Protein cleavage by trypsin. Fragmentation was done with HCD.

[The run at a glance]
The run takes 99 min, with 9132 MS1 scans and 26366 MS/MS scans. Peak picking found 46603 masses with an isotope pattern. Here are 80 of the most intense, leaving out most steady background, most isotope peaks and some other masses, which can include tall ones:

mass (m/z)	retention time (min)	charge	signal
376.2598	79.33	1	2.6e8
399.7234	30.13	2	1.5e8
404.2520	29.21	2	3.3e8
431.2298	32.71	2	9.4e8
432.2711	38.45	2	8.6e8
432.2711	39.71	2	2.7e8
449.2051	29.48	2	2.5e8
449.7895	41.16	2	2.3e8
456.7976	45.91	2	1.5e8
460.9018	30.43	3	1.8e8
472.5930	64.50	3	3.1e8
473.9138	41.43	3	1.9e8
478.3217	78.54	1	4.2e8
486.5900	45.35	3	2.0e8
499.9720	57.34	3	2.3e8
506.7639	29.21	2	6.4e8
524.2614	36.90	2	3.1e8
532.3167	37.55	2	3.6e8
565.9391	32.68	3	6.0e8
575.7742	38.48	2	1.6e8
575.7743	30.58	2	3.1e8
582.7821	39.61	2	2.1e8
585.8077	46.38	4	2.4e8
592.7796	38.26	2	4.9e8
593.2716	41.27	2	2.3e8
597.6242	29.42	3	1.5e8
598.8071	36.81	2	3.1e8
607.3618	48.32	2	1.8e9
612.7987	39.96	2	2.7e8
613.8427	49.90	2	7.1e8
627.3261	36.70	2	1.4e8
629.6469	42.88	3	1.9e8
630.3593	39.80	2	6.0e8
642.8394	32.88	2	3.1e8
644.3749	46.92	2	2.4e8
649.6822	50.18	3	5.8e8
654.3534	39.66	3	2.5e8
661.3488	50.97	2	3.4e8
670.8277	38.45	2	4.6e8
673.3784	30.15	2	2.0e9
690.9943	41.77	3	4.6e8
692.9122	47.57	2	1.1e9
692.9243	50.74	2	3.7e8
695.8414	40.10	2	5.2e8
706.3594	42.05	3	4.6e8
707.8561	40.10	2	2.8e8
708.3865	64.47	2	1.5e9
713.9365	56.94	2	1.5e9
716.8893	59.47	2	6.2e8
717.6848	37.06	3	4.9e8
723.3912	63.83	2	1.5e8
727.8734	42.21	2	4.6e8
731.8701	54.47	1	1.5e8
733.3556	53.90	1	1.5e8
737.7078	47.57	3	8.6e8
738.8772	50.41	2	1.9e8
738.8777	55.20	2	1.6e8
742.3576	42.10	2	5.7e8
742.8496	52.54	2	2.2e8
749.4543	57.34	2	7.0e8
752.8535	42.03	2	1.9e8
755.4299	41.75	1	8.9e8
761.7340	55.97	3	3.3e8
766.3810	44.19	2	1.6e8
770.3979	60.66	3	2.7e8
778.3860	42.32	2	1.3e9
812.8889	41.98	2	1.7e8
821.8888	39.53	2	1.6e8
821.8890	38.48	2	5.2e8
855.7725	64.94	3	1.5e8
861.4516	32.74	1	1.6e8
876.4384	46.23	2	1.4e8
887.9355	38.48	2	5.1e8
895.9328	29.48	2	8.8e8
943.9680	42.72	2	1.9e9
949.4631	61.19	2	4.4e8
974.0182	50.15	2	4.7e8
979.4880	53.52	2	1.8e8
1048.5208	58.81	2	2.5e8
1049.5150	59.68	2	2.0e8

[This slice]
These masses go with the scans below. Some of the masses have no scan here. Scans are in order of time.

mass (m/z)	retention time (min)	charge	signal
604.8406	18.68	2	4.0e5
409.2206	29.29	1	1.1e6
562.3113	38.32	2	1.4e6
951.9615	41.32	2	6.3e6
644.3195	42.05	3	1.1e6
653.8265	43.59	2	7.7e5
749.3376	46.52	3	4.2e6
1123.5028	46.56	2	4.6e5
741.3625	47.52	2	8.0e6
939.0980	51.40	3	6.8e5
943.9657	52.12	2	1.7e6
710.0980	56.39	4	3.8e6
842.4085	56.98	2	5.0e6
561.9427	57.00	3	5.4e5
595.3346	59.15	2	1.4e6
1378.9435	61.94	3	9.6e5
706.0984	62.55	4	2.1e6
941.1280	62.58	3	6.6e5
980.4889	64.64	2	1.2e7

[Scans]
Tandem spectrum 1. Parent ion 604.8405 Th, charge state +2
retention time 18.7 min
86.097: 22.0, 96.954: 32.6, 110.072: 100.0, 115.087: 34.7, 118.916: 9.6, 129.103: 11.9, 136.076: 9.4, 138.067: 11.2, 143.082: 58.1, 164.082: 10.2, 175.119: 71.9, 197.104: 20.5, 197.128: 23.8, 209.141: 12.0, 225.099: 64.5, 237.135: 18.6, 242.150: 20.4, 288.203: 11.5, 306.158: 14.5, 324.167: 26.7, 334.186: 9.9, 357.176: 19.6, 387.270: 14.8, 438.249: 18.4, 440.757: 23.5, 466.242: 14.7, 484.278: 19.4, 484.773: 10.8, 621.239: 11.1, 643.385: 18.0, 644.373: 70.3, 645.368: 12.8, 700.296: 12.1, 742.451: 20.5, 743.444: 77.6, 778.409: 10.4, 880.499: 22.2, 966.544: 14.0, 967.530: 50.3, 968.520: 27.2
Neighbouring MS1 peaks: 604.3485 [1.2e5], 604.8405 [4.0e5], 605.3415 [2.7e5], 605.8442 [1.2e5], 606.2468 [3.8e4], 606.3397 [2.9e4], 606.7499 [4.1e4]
Proposed peptide: AAVSHVQQ[Deamidated]VLR
Confidence: toss-up
Not ruled out: AAVSHVQ[Deamidated]QVLR - toss-up
Fragment annotation for the first candidate: 175.119 y1 | 288.203 y2 | 387.270 y3 | 644.373 y5 | 743.444 y6 | 880.499 y7 | 440.757 y7++ | 967.530 y8 | 484.278 y8++ | 143.082 b2 | 242.150 b3 | 466.242 b5 | 115.087 a2 | 438.249 a5 | 197.104 internal SH-CO | 209.141 internal HV-CO | 225.099 internal SH | 237.135 internal HV | 306.158 internal VSH-H2O | 324.167 internal VSH | 357.176 internal VQQ[Deamidated] | 86.097 imm L/I | 110.072 imm H

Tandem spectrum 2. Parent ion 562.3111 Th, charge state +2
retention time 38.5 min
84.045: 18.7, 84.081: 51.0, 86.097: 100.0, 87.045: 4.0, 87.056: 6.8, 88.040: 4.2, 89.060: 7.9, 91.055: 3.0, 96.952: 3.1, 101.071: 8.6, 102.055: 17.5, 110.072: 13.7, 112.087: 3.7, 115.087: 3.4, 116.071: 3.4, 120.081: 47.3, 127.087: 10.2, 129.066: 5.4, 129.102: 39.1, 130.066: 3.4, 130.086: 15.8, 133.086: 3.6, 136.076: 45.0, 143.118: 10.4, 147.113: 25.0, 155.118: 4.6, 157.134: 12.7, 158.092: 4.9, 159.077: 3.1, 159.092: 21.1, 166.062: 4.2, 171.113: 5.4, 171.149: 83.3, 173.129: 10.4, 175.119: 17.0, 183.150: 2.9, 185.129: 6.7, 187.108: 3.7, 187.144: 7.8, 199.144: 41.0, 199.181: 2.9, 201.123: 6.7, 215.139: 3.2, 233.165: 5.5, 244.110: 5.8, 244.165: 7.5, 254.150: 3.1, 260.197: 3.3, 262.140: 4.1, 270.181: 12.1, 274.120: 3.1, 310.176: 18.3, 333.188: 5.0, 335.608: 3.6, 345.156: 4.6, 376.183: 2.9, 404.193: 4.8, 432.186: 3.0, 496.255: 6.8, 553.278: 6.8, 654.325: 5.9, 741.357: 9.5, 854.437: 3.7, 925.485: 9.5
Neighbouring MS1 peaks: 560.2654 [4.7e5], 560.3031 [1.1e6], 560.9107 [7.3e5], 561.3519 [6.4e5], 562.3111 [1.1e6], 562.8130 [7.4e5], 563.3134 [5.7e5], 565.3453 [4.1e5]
Proposed peptide: VVALSTGWYK
Confidence: near certain
Fragment annotation: 147.113 y1 | 310.176 y2 | 496.255 y3 | 553.278 y4 | 654.325 y5 | 741.357 y6 | 854.437 y7 | 925.485 y8 | 199.144 b2 | 270.181 b3 | 129.102 y1-H2O | 130.086 y1-NH3 | 171.149 a2 | 143.118 internal VA-CO | 157.134 internal AL-CO | 159.077 internal TG | 171.113 internal VA | 173.129 internal LS-CO | 185.129 internal AL | 201.123 internal LS | 244.110 internal GW | 345.156 internal TGW | 432.186 internal STGW | 84.081 imm K-NH3 | 86.097 imm L/I | 136.076 imm Y | 159.092 imm W

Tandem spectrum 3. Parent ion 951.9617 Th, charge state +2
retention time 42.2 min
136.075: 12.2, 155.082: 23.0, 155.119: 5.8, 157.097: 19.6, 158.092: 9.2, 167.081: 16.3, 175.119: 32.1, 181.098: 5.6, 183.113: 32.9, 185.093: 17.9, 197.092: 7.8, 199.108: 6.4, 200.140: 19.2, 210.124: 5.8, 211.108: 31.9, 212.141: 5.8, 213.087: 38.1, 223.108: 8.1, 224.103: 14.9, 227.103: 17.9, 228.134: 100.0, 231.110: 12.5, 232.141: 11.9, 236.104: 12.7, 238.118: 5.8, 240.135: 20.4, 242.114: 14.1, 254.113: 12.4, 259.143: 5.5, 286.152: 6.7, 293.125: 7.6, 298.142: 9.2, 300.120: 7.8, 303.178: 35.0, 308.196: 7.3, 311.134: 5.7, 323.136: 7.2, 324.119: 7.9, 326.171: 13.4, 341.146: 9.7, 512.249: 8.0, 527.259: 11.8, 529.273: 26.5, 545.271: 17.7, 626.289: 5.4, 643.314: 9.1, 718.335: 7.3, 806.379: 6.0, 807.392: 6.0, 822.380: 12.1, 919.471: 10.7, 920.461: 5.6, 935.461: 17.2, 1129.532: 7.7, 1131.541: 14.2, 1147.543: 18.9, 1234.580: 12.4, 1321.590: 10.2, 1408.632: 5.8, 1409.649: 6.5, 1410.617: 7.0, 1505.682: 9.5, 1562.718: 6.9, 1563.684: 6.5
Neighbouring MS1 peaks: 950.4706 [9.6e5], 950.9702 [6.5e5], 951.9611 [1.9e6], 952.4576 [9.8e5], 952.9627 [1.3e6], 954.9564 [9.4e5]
Proposed peptide: LNIGPSSSP[Oxidation]DIYNPEAGR
Confidence: toss-up
Fragment annotation: 175.119 y1 | 232.141 y2 | 303.178 y3 | 529.273 y5 | 643.314 y6 | 806.379 y7 | 919.471 y8 | 1147.543 y10 | 1234.580 y11 | 1321.590 y12 | 1408.632 y13 | 1505.682 y14 | 1562.718 y15 | 228.134 b2 | 158.092 y1-NH3 | 286.152 y3-NH3 | 512.249 y5-NH3 | 626.289 y6-NH3 | 1129.532 y10-H2O | 210.124 b2-H2O | 211.108 b2-NH3 | 200.140 a2 | 155.082 internal GP | 157.097 internal PS-CO | 167.081 internal PS-H2O | 185.093 internal PS | 199.108 internal PE-CO | 224.103 internal GPS-H2O | 227.103 internal PE | 242.114 internal GPS | 298.142 internal PEA | 323.136 internal NPE-H2O | 341.146 internal NPE | 136.075 imm Y

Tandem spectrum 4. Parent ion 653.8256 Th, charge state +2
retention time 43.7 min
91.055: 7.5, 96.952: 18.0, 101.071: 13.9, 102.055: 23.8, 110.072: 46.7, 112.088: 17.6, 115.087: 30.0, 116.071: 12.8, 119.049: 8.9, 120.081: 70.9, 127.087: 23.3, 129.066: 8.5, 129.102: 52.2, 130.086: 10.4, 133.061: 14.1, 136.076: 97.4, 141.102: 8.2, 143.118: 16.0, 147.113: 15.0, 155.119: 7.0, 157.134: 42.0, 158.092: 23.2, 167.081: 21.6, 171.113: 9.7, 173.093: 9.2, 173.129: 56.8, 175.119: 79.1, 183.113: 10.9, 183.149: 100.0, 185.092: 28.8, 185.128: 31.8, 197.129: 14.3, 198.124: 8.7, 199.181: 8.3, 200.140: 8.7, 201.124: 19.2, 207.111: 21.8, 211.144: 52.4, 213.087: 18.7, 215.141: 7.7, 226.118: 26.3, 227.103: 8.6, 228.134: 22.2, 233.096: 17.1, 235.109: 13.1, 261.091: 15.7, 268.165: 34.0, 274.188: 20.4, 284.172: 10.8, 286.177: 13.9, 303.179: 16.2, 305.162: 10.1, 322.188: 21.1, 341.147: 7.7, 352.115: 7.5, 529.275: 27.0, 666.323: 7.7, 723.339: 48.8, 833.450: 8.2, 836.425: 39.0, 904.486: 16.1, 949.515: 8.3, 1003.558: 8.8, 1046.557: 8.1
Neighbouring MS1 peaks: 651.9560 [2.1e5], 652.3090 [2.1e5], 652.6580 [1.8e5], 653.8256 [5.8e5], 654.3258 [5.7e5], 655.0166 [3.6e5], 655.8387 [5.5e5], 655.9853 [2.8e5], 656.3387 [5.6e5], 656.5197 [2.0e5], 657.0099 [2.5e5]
Proposed peptide: EMPIIGGTGEFR
Confidence: near certain
Fragment annotation: 175.119 y1 | 322.188 y2 | 666.323 y6 | 723.339 y7 | 836.425 y8 | 949.515 y9 | 1046.557 y10 | 261.091 b2 | 158.092 y1-NH3 | 305.162 y2-NH3 | 102.055 a1 | 233.096 a2 | 228.134 internal IGG | 112.088 imm R-NH3 | 120.081 imm F

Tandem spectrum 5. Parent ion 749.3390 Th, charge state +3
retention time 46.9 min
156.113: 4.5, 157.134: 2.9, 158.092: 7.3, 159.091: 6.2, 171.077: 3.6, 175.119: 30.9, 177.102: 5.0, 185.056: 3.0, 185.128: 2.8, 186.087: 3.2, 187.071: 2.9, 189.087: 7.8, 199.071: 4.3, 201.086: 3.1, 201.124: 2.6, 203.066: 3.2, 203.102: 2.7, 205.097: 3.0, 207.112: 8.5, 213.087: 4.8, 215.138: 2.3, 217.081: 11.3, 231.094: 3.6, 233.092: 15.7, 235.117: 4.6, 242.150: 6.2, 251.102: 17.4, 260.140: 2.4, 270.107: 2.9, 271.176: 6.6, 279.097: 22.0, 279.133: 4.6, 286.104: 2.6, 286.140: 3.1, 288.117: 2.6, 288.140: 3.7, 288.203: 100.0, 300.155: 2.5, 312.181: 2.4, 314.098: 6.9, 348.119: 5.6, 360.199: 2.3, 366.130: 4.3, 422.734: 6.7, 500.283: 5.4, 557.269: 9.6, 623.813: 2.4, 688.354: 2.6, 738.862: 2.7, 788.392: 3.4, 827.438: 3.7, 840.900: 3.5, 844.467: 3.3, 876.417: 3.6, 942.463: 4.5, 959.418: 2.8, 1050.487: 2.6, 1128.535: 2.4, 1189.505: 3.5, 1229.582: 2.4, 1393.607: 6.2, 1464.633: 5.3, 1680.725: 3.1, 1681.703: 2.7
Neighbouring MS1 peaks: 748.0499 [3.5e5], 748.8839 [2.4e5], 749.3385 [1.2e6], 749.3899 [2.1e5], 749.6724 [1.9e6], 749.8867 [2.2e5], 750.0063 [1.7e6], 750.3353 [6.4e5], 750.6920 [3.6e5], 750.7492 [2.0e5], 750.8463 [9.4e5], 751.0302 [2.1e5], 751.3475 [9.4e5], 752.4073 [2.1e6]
Proposed peptide: YDSEAGFTETWDSTRPDLR
Confidence: near certain
Fragment annotation: 175.119 y1 | 288.203 y2 | 500.283 y4 | 844.467 y7 | 422.734 y7++ | 623.813 y10++ | 738.862 y12++ | 840.900 y14++ | 876.417 y15++ | 279.097 b2 | 366.130 b3 | 158.092 y1-NH3 | 271.176 y2-NH3 | 827.438 y7-NH3 | 942.463 y8-NH3 | 1128.535 y9-NH3 | 1229.582 y10-NH3 | 348.119 b3-H2O | 251.102 a2 | 171.077 internal ST-H2O | 177.102 internal GF-CO | 185.056 internal DS-H2O | 189.087 internal ST | 199.071 internal SE-H2O | 201.086 internal EA | 203.066 internal DS | 205.097 internal GF | 213.087 internal PD | 217.081 internal SE | 270.107 internal SEA-H2O | 288.117 internal SEA | 159.091 imm W

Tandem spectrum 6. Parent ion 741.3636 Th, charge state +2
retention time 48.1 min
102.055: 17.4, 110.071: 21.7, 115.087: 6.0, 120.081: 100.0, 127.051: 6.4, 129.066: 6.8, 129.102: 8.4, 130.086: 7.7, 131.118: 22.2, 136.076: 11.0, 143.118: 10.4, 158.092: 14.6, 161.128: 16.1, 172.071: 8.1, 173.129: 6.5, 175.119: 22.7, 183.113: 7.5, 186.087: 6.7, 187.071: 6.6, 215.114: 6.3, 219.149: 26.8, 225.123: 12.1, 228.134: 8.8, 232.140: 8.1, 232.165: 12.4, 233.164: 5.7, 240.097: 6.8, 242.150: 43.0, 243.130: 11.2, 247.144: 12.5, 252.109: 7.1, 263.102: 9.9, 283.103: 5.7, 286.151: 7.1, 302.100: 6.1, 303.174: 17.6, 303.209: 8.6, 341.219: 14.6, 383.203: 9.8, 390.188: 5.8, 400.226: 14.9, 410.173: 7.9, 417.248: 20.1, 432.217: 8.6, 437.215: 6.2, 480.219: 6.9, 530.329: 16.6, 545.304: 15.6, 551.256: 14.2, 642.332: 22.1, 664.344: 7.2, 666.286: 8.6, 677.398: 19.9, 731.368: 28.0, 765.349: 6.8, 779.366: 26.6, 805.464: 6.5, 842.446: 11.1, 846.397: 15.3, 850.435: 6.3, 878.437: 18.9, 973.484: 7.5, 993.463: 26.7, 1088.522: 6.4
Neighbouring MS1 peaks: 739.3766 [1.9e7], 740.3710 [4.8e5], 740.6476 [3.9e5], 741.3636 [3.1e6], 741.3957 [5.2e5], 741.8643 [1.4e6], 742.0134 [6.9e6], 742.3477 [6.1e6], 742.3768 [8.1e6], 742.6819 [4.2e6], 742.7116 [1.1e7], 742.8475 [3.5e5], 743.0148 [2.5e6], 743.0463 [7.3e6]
Proposed peptide: VFFDMTVGGQPAGR
Confidence: near certain
Fragment annotation: 175.119 y1 | 232.140 y2 | 303.174 y3 | 400.226 y4 | 642.332 y7 | 842.446 y9 | 973.484 y10 | 1088.522 y11 | 247.144 b2 | 158.092 y1-NH3 | 215.114 y2-NH3 | 286.151 y3-NH3 | 383.203 y4-NH3 | 219.149 a2 | 410.173 internal FFD | 120.081 imm F

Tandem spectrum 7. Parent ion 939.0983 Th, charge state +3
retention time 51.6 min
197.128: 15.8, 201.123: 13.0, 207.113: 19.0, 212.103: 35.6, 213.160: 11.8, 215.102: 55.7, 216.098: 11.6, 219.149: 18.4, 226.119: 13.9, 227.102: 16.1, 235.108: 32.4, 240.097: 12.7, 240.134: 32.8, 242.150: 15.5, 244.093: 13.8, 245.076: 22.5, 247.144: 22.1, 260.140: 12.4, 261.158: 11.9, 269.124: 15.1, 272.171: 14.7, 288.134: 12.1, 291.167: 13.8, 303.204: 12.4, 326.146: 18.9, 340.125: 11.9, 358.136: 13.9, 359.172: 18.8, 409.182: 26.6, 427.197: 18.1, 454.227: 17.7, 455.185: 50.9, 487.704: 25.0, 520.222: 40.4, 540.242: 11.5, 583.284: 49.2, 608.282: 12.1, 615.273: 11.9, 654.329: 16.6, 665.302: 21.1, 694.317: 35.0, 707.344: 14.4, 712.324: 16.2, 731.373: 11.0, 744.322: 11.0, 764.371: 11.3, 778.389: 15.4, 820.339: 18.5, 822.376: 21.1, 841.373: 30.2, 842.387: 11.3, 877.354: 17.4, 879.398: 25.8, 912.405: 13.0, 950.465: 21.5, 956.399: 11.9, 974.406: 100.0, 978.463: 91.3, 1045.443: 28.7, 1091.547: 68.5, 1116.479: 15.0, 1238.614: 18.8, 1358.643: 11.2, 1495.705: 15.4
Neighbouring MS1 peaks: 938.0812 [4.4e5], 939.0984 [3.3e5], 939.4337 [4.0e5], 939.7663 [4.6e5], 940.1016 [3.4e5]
Proposed peptide: DVVGAQHDGVIFSSTWAAPGGGGEKEED
Confidence: very likely
Fragment annotation: 520.222 y4 | 820.339 y8 | 877.354 y9 | 974.406 y10 | 487.704 y10++ | 1045.443 y11 | 1116.479 y12 | 215.102 b2 | 707.344 b7 | 822.376 b8 | 879.398 b9 | 978.463 b10 | 1091.547 b11 | 1238.614 b12 | 245.076 y2-H2O | 956.399 y10-H2O | 654.329 b13-H2O++ | 1495.705 b15-H2O | 950.465 a10 | 207.113 internal FS-CO | 212.103 internal PGG | 213.160 internal VI | 226.119 internal APG | 235.108 internal FS | 240.134 internal AAP | 244.093 internal GGE | 260.140 internal TW-CO | 261.158 internal IF | 269.124 internal PGGG | 288.134 internal TW | 326.146 internal PGGGG | 359.172 internal TWA | 409.182 internal HDGV | 455.185 internal PGGGGE

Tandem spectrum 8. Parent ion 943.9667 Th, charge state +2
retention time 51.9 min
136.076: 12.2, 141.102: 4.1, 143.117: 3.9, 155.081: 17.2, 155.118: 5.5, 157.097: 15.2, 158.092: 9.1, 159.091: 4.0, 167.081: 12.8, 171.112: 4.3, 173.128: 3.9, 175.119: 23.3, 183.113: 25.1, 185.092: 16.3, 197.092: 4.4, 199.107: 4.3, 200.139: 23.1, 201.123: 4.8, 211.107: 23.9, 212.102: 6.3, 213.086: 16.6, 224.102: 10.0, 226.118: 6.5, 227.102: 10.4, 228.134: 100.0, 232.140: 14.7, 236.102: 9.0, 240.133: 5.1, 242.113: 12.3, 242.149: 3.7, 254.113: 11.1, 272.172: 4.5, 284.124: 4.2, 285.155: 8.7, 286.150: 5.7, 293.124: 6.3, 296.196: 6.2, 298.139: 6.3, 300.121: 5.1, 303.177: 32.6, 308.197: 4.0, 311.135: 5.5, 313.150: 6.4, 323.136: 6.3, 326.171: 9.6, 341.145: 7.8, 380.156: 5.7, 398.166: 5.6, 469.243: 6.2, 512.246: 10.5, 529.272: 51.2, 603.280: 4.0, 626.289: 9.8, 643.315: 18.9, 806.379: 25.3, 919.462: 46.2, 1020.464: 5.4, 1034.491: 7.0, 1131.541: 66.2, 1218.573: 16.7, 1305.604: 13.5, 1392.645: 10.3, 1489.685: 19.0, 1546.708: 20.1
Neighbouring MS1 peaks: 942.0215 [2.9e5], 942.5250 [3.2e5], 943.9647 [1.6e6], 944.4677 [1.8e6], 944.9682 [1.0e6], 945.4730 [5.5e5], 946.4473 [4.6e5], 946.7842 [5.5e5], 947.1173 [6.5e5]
Proposed peptide: LNIGPSSSPDIYNPEAGR
Confidence: near certain
Fragment annotation: 175.119 y1 | 232.140 y2 | 303.177 y3 | 529.272 y5 | 643.315 y6 | 806.379 y7 | 919.462 y8 | 1034.491 y9 | 1131.541 y10 | 1218.573 y11 | 1305.604 y12 | 1392.645 y13 | 1489.685 y14 | 1546.708 y15 | 228.134 b2 | 158.092 y1-NH3 | 286.150 y3-NH3 | 512.246 y5-NH3 | 626.289 y6-NH3 | 211.107 b2-NH3 | 200.139 a2 | 143.117 internal IG-CO | 155.081 internal GP | 157.097 internal PS-CO | 167.081 internal PS-H2O | 171.112 internal IG | 185.092 internal PS | 199.107 internal PE-CO | 212.102 internal NP | 213.086 internal PD | 224.102 internal GPS-H2O | 227.102 internal PE | 242.113 internal GPS | 285.155 internal NIG | 298.139 internal PEA | 300.121 internal SPD | 323.136 internal NPE-H2O | 326.171 internal PDI | 341.145 internal NPE | 603.280 internal PDIYN | 136.076 imm Y

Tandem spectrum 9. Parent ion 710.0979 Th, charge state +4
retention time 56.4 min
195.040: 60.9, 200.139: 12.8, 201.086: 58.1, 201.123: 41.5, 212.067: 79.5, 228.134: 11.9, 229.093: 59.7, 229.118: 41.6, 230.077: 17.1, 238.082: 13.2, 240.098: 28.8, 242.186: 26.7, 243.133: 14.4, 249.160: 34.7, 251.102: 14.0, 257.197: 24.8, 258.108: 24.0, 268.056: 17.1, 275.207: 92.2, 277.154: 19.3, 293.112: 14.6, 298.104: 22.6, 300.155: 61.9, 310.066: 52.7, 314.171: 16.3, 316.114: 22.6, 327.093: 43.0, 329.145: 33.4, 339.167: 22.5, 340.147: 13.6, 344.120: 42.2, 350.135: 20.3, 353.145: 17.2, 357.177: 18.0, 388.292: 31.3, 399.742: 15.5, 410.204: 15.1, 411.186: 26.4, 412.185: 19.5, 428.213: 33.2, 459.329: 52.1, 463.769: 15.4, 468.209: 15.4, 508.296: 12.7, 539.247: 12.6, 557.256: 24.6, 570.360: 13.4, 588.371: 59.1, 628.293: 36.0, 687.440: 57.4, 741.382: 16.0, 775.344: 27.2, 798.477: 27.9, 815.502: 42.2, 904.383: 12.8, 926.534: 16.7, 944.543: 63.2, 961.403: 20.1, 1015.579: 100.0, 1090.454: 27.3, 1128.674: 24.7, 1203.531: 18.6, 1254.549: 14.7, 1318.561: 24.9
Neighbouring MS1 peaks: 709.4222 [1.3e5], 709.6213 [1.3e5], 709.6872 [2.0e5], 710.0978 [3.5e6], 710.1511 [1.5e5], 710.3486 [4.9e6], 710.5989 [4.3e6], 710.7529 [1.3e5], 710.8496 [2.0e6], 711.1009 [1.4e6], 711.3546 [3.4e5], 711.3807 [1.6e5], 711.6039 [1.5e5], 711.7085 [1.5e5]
Proposed peptide: NNDLEM[Oxidation]THFIEGEYLAEQVEAIKK
Confidence: very likely
Fragment annotation: 275.207 y2 | 388.292 y3 | 459.329 y4 | 588.371 y5 | 687.440 y6 | 815.502 y7 | 944.543 y8 | 1015.579 y9 | 508.296 y9++ | 229.093 b2 | 344.120 b3 | 257.197 y2-H2O | 570.360 y5-H2O | 798.477 y7-NH3 | 399.742 y7-NH3++ | 926.534 y8-H2O | 463.769 y8-H2O++ | 212.067 b2-NH3 | 327.093 b3-NH3 | 200.139 internal QV-CO | 201.086 internal AE | 201.123 internal DL-CO | 228.134 internal QV | 229.118 internal DL | 230.077 internal ND | 240.098 internal EQ-H2O | 242.186 internal IK | 243.133 internal LE | 249.160 internal YL-CO | 258.108 internal EQ | 277.154 internal YL | 293.112 internal EY | 298.104 internal EGE-H2O | 300.155 internal IEG | 314.171 internal LAE | 316.114 internal EGE | 329.145 internal AEQ | 339.167 internal EQV-H2O | 350.135 internal GEY | 357.177 internal EQV | 428.213 internal AEQV

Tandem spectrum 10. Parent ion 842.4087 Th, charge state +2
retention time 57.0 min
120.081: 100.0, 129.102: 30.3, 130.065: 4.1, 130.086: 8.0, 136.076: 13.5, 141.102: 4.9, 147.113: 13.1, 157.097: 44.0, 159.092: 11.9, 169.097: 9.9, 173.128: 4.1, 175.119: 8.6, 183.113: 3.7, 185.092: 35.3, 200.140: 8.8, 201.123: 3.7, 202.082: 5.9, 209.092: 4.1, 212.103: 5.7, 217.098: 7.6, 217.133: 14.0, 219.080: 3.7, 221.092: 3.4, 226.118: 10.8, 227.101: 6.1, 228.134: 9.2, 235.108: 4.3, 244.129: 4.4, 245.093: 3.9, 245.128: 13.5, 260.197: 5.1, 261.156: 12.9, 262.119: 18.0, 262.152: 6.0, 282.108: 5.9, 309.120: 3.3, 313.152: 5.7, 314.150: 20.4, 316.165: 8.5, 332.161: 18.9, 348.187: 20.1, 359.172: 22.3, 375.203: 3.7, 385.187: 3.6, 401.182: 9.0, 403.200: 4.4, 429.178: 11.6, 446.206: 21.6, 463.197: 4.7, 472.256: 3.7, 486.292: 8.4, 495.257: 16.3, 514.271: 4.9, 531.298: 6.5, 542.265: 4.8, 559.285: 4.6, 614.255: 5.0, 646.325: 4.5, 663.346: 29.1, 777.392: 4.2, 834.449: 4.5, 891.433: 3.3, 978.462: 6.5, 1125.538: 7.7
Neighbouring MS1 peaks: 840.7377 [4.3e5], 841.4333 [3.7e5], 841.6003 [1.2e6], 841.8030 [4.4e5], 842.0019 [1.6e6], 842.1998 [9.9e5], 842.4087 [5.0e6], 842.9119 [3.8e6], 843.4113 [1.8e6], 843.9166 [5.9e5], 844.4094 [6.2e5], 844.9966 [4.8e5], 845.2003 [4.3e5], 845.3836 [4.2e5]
Proposed peptide: SPFNIFSNNPAFSNK
Confidence: near certain
Fragment annotation: 147.113 y1 | 261.156 y2 | 348.187 y3 | 495.257 y4 | 663.346 y6 | 777.392 y7 | 891.433 y8 | 978.462 y9 | 1125.538 y10 | 185.092 b2 | 332.161 b3 | 446.206 b4 | 559.285 b5 | 129.102 y1-H2O | 130.086 y1-NH3 | 244.129 y2-NH3 | 646.325 y6-NH3 | 314.150 b3-H2O | 429.178 b4-NH3 | 542.265 b5-NH3 | 157.097 a2 | 141.102 internal PA-CO | 169.097 internal PA | 200.140 internal NI-CO | 202.082 internal SN | 212.103 internal NP | 217.098 internal FS-H2O | 217.133 internal PF-CO | 228.134 internal NI | 235.108 internal FS | 245.128 internal PF | 262.119 internal FN | 316.165 internal PAF | 359.172 internal PFN | 375.203 internal FNI | 403.200 internal PAFS | 463.197 internal FSNN | 472.256 internal PFNI | 120.081 imm F

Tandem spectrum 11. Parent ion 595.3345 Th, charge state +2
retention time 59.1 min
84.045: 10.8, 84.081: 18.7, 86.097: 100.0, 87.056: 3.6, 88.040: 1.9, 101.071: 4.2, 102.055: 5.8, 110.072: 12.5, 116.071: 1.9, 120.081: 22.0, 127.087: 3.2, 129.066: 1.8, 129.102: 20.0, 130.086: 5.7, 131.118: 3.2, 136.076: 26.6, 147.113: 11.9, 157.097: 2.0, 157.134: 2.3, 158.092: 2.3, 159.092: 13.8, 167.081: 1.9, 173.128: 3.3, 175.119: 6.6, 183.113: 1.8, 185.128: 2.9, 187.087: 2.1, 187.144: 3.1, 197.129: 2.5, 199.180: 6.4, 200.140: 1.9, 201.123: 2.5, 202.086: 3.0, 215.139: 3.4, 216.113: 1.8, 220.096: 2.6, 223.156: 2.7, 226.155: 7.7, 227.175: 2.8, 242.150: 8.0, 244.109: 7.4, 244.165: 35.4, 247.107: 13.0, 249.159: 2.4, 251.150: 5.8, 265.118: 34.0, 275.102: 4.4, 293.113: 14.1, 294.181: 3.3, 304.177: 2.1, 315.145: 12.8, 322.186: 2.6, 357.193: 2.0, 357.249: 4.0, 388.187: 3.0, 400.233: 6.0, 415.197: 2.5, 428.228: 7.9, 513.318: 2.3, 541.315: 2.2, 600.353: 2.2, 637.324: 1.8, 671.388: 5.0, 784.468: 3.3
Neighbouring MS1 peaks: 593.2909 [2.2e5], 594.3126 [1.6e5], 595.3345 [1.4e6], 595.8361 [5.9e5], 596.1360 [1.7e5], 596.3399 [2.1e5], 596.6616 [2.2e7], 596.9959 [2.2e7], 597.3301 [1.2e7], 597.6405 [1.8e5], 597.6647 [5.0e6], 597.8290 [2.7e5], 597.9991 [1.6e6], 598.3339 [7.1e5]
Proposed peptide: EYIIAGWLPK
Confidence: near certain
Fragment annotation: 147.113 y1 | 244.165 y2 | 357.249 y3 | 600.353 y5 | 671.388 y6 | 784.468 y7 | 293.113 b2 | 129.102 y1-H2O | 130.086 y1-NH3 | 226.155 y2-H2O | 275.102 b2-H2O | 388.187 b3-H2O | 102.055 a1 | 265.118 a2 | 101.071 internal AG-CO | 129.066 internal AG | 157.134 internal IA-CO | 185.128 internal IA | 199.180 internal II-CO | 216.113 internal GW-CO | 227.175 internal II | 242.150 internal IAG | 244.109 internal GW | 315.145 internal AGW | 357.193 internal GWL | 428.228 internal IAGW | 84.045 imm E-H2O | 84.081 imm K-NH3 | 86.097 imm L/I | 136.076 imm Y | 159.092 imm W

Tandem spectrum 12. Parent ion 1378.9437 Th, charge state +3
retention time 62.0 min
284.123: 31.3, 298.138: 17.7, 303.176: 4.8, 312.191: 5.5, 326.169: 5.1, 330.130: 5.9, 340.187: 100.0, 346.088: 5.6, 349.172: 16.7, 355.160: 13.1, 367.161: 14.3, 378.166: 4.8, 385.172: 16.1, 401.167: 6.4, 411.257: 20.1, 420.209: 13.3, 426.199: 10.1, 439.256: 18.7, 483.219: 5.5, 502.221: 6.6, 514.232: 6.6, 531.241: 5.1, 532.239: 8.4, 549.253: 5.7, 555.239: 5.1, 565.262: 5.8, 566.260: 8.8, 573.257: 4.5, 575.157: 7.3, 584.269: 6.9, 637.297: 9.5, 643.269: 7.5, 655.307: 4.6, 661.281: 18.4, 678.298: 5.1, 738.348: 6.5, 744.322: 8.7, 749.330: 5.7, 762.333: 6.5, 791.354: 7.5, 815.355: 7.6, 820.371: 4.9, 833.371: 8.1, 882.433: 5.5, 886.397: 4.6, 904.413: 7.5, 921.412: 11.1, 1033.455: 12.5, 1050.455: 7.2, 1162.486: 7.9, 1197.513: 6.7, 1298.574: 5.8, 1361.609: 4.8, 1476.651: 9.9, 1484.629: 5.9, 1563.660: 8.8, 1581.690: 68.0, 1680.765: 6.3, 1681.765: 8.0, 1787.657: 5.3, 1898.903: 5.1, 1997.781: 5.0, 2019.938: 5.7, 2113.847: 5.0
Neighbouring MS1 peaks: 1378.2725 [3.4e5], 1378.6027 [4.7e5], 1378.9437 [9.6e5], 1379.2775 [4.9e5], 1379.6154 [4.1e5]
Proposed peptide: QVPEAGAGTATAQEENDDDDVPELVPGETFETAAEEAKDS selected as M+2
Confidence: very likely
Fragment annotation: 349.172 y3 | 420.209 y4 | 549.253 y5 | 678.298 y6 | 749.330 y7 | 820.371 y8 | 921.412 y9 | 1050.455 y10 | 1197.513 y11 | 1298.574 y12 | 1484.629 y14 | 1581.690 y15 | 791.354 y15++ | 1680.765 y16 | 2019.938 y19 | 882.433 b10 | 2113.847 b21 | 531.241 y5-H2O | 1563.660 y15-H2O | 565.262 b6-NH3 | 1997.781 b20-NH3 | 284.123 internal PGE | 298.138 internal PEA | 326.169 internal VPE | 330.130 internal DDV | 340.187 internal PEL | 346.088 internal DDD | 355.160 internal PEAG | 378.166 internal ETF | 385.172 internal PGET | 401.167 internal AAEE | 426.199 internal PEAGA | 439.256 internal VPEL | 483.219 internal PEAGAG | 532.239 internal PGETF | 661.281 internal PGETFE | 566.260 b6-NH3 M+1 | 1681.765 y16 M+1

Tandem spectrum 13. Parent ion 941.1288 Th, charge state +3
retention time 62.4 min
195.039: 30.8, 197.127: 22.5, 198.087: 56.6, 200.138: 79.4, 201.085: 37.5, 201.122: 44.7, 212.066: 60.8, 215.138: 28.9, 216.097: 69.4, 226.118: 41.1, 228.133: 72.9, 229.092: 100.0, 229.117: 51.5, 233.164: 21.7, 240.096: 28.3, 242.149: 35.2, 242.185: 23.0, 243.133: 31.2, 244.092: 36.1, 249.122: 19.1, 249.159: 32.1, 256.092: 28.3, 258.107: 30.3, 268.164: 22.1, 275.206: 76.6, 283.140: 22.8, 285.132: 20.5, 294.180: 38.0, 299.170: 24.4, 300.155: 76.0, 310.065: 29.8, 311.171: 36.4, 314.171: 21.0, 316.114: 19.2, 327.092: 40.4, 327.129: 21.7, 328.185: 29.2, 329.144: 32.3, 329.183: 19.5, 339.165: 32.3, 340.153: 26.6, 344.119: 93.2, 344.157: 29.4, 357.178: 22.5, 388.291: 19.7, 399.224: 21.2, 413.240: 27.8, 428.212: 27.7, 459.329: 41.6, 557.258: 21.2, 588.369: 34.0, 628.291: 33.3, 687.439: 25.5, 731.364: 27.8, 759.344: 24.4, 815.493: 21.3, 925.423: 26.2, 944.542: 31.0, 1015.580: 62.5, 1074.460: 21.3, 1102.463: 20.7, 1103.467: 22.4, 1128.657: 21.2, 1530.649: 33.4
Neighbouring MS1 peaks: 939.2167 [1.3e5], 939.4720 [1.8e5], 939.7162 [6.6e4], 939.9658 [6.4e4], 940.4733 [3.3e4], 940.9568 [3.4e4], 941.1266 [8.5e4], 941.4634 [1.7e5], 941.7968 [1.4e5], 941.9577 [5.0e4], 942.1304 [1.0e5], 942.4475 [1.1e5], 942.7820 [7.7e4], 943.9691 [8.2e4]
Compared with scan 9, the neutral mass is about 16.00 Da lighter. Shared peaks include that scan's y2, y3, y4, y5, y6, y7, y8 and y9.
Proposed peptide: NNDLEMTHFIEGEYLAEQVEAIKK
Confidence: near certain
Fragment annotation: 275.206 y2 | 388.291 y3 | 459.329 y4 | 588.369 y5 | 687.439 y6 | 815.493 y7 | 944.542 y8 | 1015.580 y9 | 1128.657 y10 | 229.092 b2 | 344.119 b3 | 1102.463 b9 | 1530.649 b13 | 212.066 b2-NH3 | 327.092 b3-NH3 | 1074.460 a9 | 300.155 internal IEG | 314.171 internal LAE | 316.114 internal EGE | 329.144 internal AEQ | 339.165 internal EQV-H2O | 357.178 internal EQV | 413.240 internal VEAI | 428.212 internal AEQV | 1103.467 b9 M+1

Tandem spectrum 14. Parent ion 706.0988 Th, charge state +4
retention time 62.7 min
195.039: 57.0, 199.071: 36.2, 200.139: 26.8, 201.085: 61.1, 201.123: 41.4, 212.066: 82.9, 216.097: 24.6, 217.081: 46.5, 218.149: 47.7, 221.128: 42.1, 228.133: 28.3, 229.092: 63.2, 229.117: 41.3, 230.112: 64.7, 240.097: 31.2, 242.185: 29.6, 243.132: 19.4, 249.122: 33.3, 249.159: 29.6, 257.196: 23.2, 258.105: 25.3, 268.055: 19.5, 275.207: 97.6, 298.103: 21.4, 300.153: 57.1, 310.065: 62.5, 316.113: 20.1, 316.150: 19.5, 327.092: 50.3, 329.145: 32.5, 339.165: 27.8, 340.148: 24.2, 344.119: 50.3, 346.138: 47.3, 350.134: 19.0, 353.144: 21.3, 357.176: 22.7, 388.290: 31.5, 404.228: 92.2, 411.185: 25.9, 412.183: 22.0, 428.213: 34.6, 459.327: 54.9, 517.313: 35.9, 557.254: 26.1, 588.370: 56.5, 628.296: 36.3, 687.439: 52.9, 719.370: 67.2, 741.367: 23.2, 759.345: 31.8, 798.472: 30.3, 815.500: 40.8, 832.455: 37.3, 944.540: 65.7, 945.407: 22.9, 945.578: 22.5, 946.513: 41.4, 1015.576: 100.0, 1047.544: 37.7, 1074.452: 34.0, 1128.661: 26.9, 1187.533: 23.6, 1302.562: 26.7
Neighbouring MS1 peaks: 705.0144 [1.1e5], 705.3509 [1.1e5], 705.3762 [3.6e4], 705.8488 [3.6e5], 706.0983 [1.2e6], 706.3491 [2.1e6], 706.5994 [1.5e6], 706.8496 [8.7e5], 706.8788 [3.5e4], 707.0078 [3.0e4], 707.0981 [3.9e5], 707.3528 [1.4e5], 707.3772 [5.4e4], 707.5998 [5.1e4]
Same neutral mass as scan 13, in a different charge state and at about the same time. The peaks in common include scan 13's y3, y4, y5, y6, y7, y8, y9 and y10.
Proposed peptide: NNDLEMTHFIEGEYLAEQVEAIKK
Confidence: very likely
Fragment annotation: 275.207 y2 | 388.290 y3 | 459.327 y4 | 588.370 y5 | 687.439 y6 | 815.500 y7 | 944.540 y8 | 1015.576 y9 | 1128.661 y10 | 229.092 b2 | 344.119 b3 | 257.196 y2-H2O | 798.472 y7-NH3 | 212.066 b2-NH3 | 327.092 b3-NH3 | 298.103 internal EGE-H2O | 300.153 internal IEG | 316.113 internal EGE | 329.145 internal AEQ | 339.165 internal EQV-H2O | 350.134 internal GEY | 357.176 internal EQV | 428.213 internal AEQV

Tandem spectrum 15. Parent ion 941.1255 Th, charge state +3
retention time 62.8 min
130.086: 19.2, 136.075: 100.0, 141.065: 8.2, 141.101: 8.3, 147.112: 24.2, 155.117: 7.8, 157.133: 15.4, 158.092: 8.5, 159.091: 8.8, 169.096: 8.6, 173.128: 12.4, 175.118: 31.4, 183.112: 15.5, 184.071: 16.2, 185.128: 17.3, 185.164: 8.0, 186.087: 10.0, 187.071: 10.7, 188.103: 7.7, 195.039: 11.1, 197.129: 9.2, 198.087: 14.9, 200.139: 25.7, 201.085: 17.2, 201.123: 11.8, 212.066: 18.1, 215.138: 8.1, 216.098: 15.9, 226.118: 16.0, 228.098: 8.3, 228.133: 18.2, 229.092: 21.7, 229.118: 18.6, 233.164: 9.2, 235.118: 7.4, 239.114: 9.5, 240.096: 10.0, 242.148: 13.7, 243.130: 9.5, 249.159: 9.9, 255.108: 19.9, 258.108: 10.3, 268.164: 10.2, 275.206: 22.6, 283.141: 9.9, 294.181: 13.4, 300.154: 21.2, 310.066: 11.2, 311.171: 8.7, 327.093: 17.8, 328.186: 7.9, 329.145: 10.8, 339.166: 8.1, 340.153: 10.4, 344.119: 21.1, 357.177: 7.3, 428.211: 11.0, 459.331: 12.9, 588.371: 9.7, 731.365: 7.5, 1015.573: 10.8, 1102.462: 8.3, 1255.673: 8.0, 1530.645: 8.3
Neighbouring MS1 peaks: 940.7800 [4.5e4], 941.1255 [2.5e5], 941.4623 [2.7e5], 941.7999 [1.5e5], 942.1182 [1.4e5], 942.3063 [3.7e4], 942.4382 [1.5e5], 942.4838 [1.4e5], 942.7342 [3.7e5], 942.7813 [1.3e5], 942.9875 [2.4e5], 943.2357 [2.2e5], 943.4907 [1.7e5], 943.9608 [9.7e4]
The same precursor as scan 13 and at about the same time. Recurring here: that scan's b2, b3, b9, b13, y2, y4, y5 and y9.
Proposed peptide: NNDLEMTHFIEGEYLAEQVEAIKK
Confidence: very likely
Fragment annotation: 147.112 y1 | 275.206 y2 | 459.331 y4 | 588.371 y5 | 1015.573 y9 | 229.092 b2 | 344.119 b3 | 1102.462 b9 | 1530.645 b13 | 130.086 y1-NH3 | 212.066 b2-NH3 | 327.093 b3-NH3 | 300.154 internal IEG | 329.145 internal AEQ | 339.166 internal EQV-H2O | 357.177 internal EQV | 428.211 internal AEQV | 136.075 imm Y

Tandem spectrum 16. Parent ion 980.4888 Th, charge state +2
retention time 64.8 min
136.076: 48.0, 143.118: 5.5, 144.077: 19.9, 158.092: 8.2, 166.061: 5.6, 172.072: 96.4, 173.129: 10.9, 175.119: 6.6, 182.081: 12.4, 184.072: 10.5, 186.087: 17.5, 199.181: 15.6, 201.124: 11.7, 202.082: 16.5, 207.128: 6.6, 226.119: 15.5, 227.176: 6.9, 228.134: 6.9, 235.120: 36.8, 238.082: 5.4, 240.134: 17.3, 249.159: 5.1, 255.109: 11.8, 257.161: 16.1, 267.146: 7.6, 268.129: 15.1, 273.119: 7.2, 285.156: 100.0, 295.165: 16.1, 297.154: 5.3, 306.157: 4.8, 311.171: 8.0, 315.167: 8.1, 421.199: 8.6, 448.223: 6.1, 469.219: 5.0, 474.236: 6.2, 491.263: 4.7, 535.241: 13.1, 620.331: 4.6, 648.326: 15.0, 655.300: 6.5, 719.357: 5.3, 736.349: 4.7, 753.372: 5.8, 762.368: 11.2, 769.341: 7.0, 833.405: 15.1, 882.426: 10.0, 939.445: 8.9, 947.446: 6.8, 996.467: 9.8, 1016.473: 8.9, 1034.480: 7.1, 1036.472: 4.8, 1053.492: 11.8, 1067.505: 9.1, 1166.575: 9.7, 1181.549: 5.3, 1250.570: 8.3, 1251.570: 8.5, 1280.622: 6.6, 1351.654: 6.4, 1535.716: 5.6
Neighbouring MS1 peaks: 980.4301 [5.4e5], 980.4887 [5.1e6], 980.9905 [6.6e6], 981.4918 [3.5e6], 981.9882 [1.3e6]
Proposed peptide: NGIYAPHWNINANSLLY
Confidence: near certain
Fragment annotation: 182.081 y1 | 295.165 y2 | 172.072 b2 | 285.156 b3 | 448.223 b4 | 753.372 b7 | 939.445 b8 | 1053.492 b9 | 1166.575 b10 | 1280.622 b11 | 1351.654 b12 | 833.405 b15++ | 267.146 b3-H2O | 268.129 b3-NH3 | 736.349 b7-NH3 | 1036.472 b9-NH3 | 1535.716 b14-NH3 | 144.077 a2 | 257.161 a3 | 158.092 internal NA-CO | 173.129 internal SL-CO | 184.072 internal NS-H2O | 186.087 internal NA | 199.181 internal LL-CO | 201.124 internal SL | 202.082 internal NS | 227.176 internal LL | 228.134 internal NI | 235.120 internal PH | 255.109 internal ANS-H2O | 273.119 internal ANS | 297.154 internal NSL-H2O | 306.157 internal APH | 315.167 internal NSL | 421.199 internal PHW | 469.219 internal YAPH | 535.241 internal PHWN | 648.326 internal PHWNI | 762.368 internal PHWNIN | 136.076 imm Y

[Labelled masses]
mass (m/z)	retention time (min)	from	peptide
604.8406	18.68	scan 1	AAVSHVQQ[Deamidated]VLR (site uncertain)
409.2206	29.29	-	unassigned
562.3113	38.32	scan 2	VVALSTGWYK
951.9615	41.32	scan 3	LNIGPSSSP[Oxidation]DIYNPEAGR (uncertain)
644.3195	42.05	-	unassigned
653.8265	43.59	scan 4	EMPIIGGTGEFR
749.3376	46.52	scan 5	YDSEAGFTETWDSTRPDLR
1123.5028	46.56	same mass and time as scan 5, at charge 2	YDSEAGFTETWDSTRPDLR
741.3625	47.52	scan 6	VFFDMTVGGQPAGR
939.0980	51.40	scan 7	DVVGAQHDGVIFSSTWAAPGGGGEKEED
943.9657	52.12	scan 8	LNIGPSSSPDIYNPEAGR
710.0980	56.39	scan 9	NNDLEM[Oxidation]THFIEGEYLAEQVEAIKK
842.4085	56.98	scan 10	SPFNIFSNNPAFSNK
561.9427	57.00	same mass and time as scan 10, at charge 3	SPFNIFSNNPAFSNK
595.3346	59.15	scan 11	EYIIAGWLPK
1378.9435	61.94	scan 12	QVPEAGAGTATAQEENDDDDVPELVPGETFETAAEEAKDS selected as M+2
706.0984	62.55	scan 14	NNDLEMTHFIEGEYLAEQVEAIKK
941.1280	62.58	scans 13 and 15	NNDLEMTHFIEGEYLAEQVEAIKK
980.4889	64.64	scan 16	NGIYAPHWNINANSLLY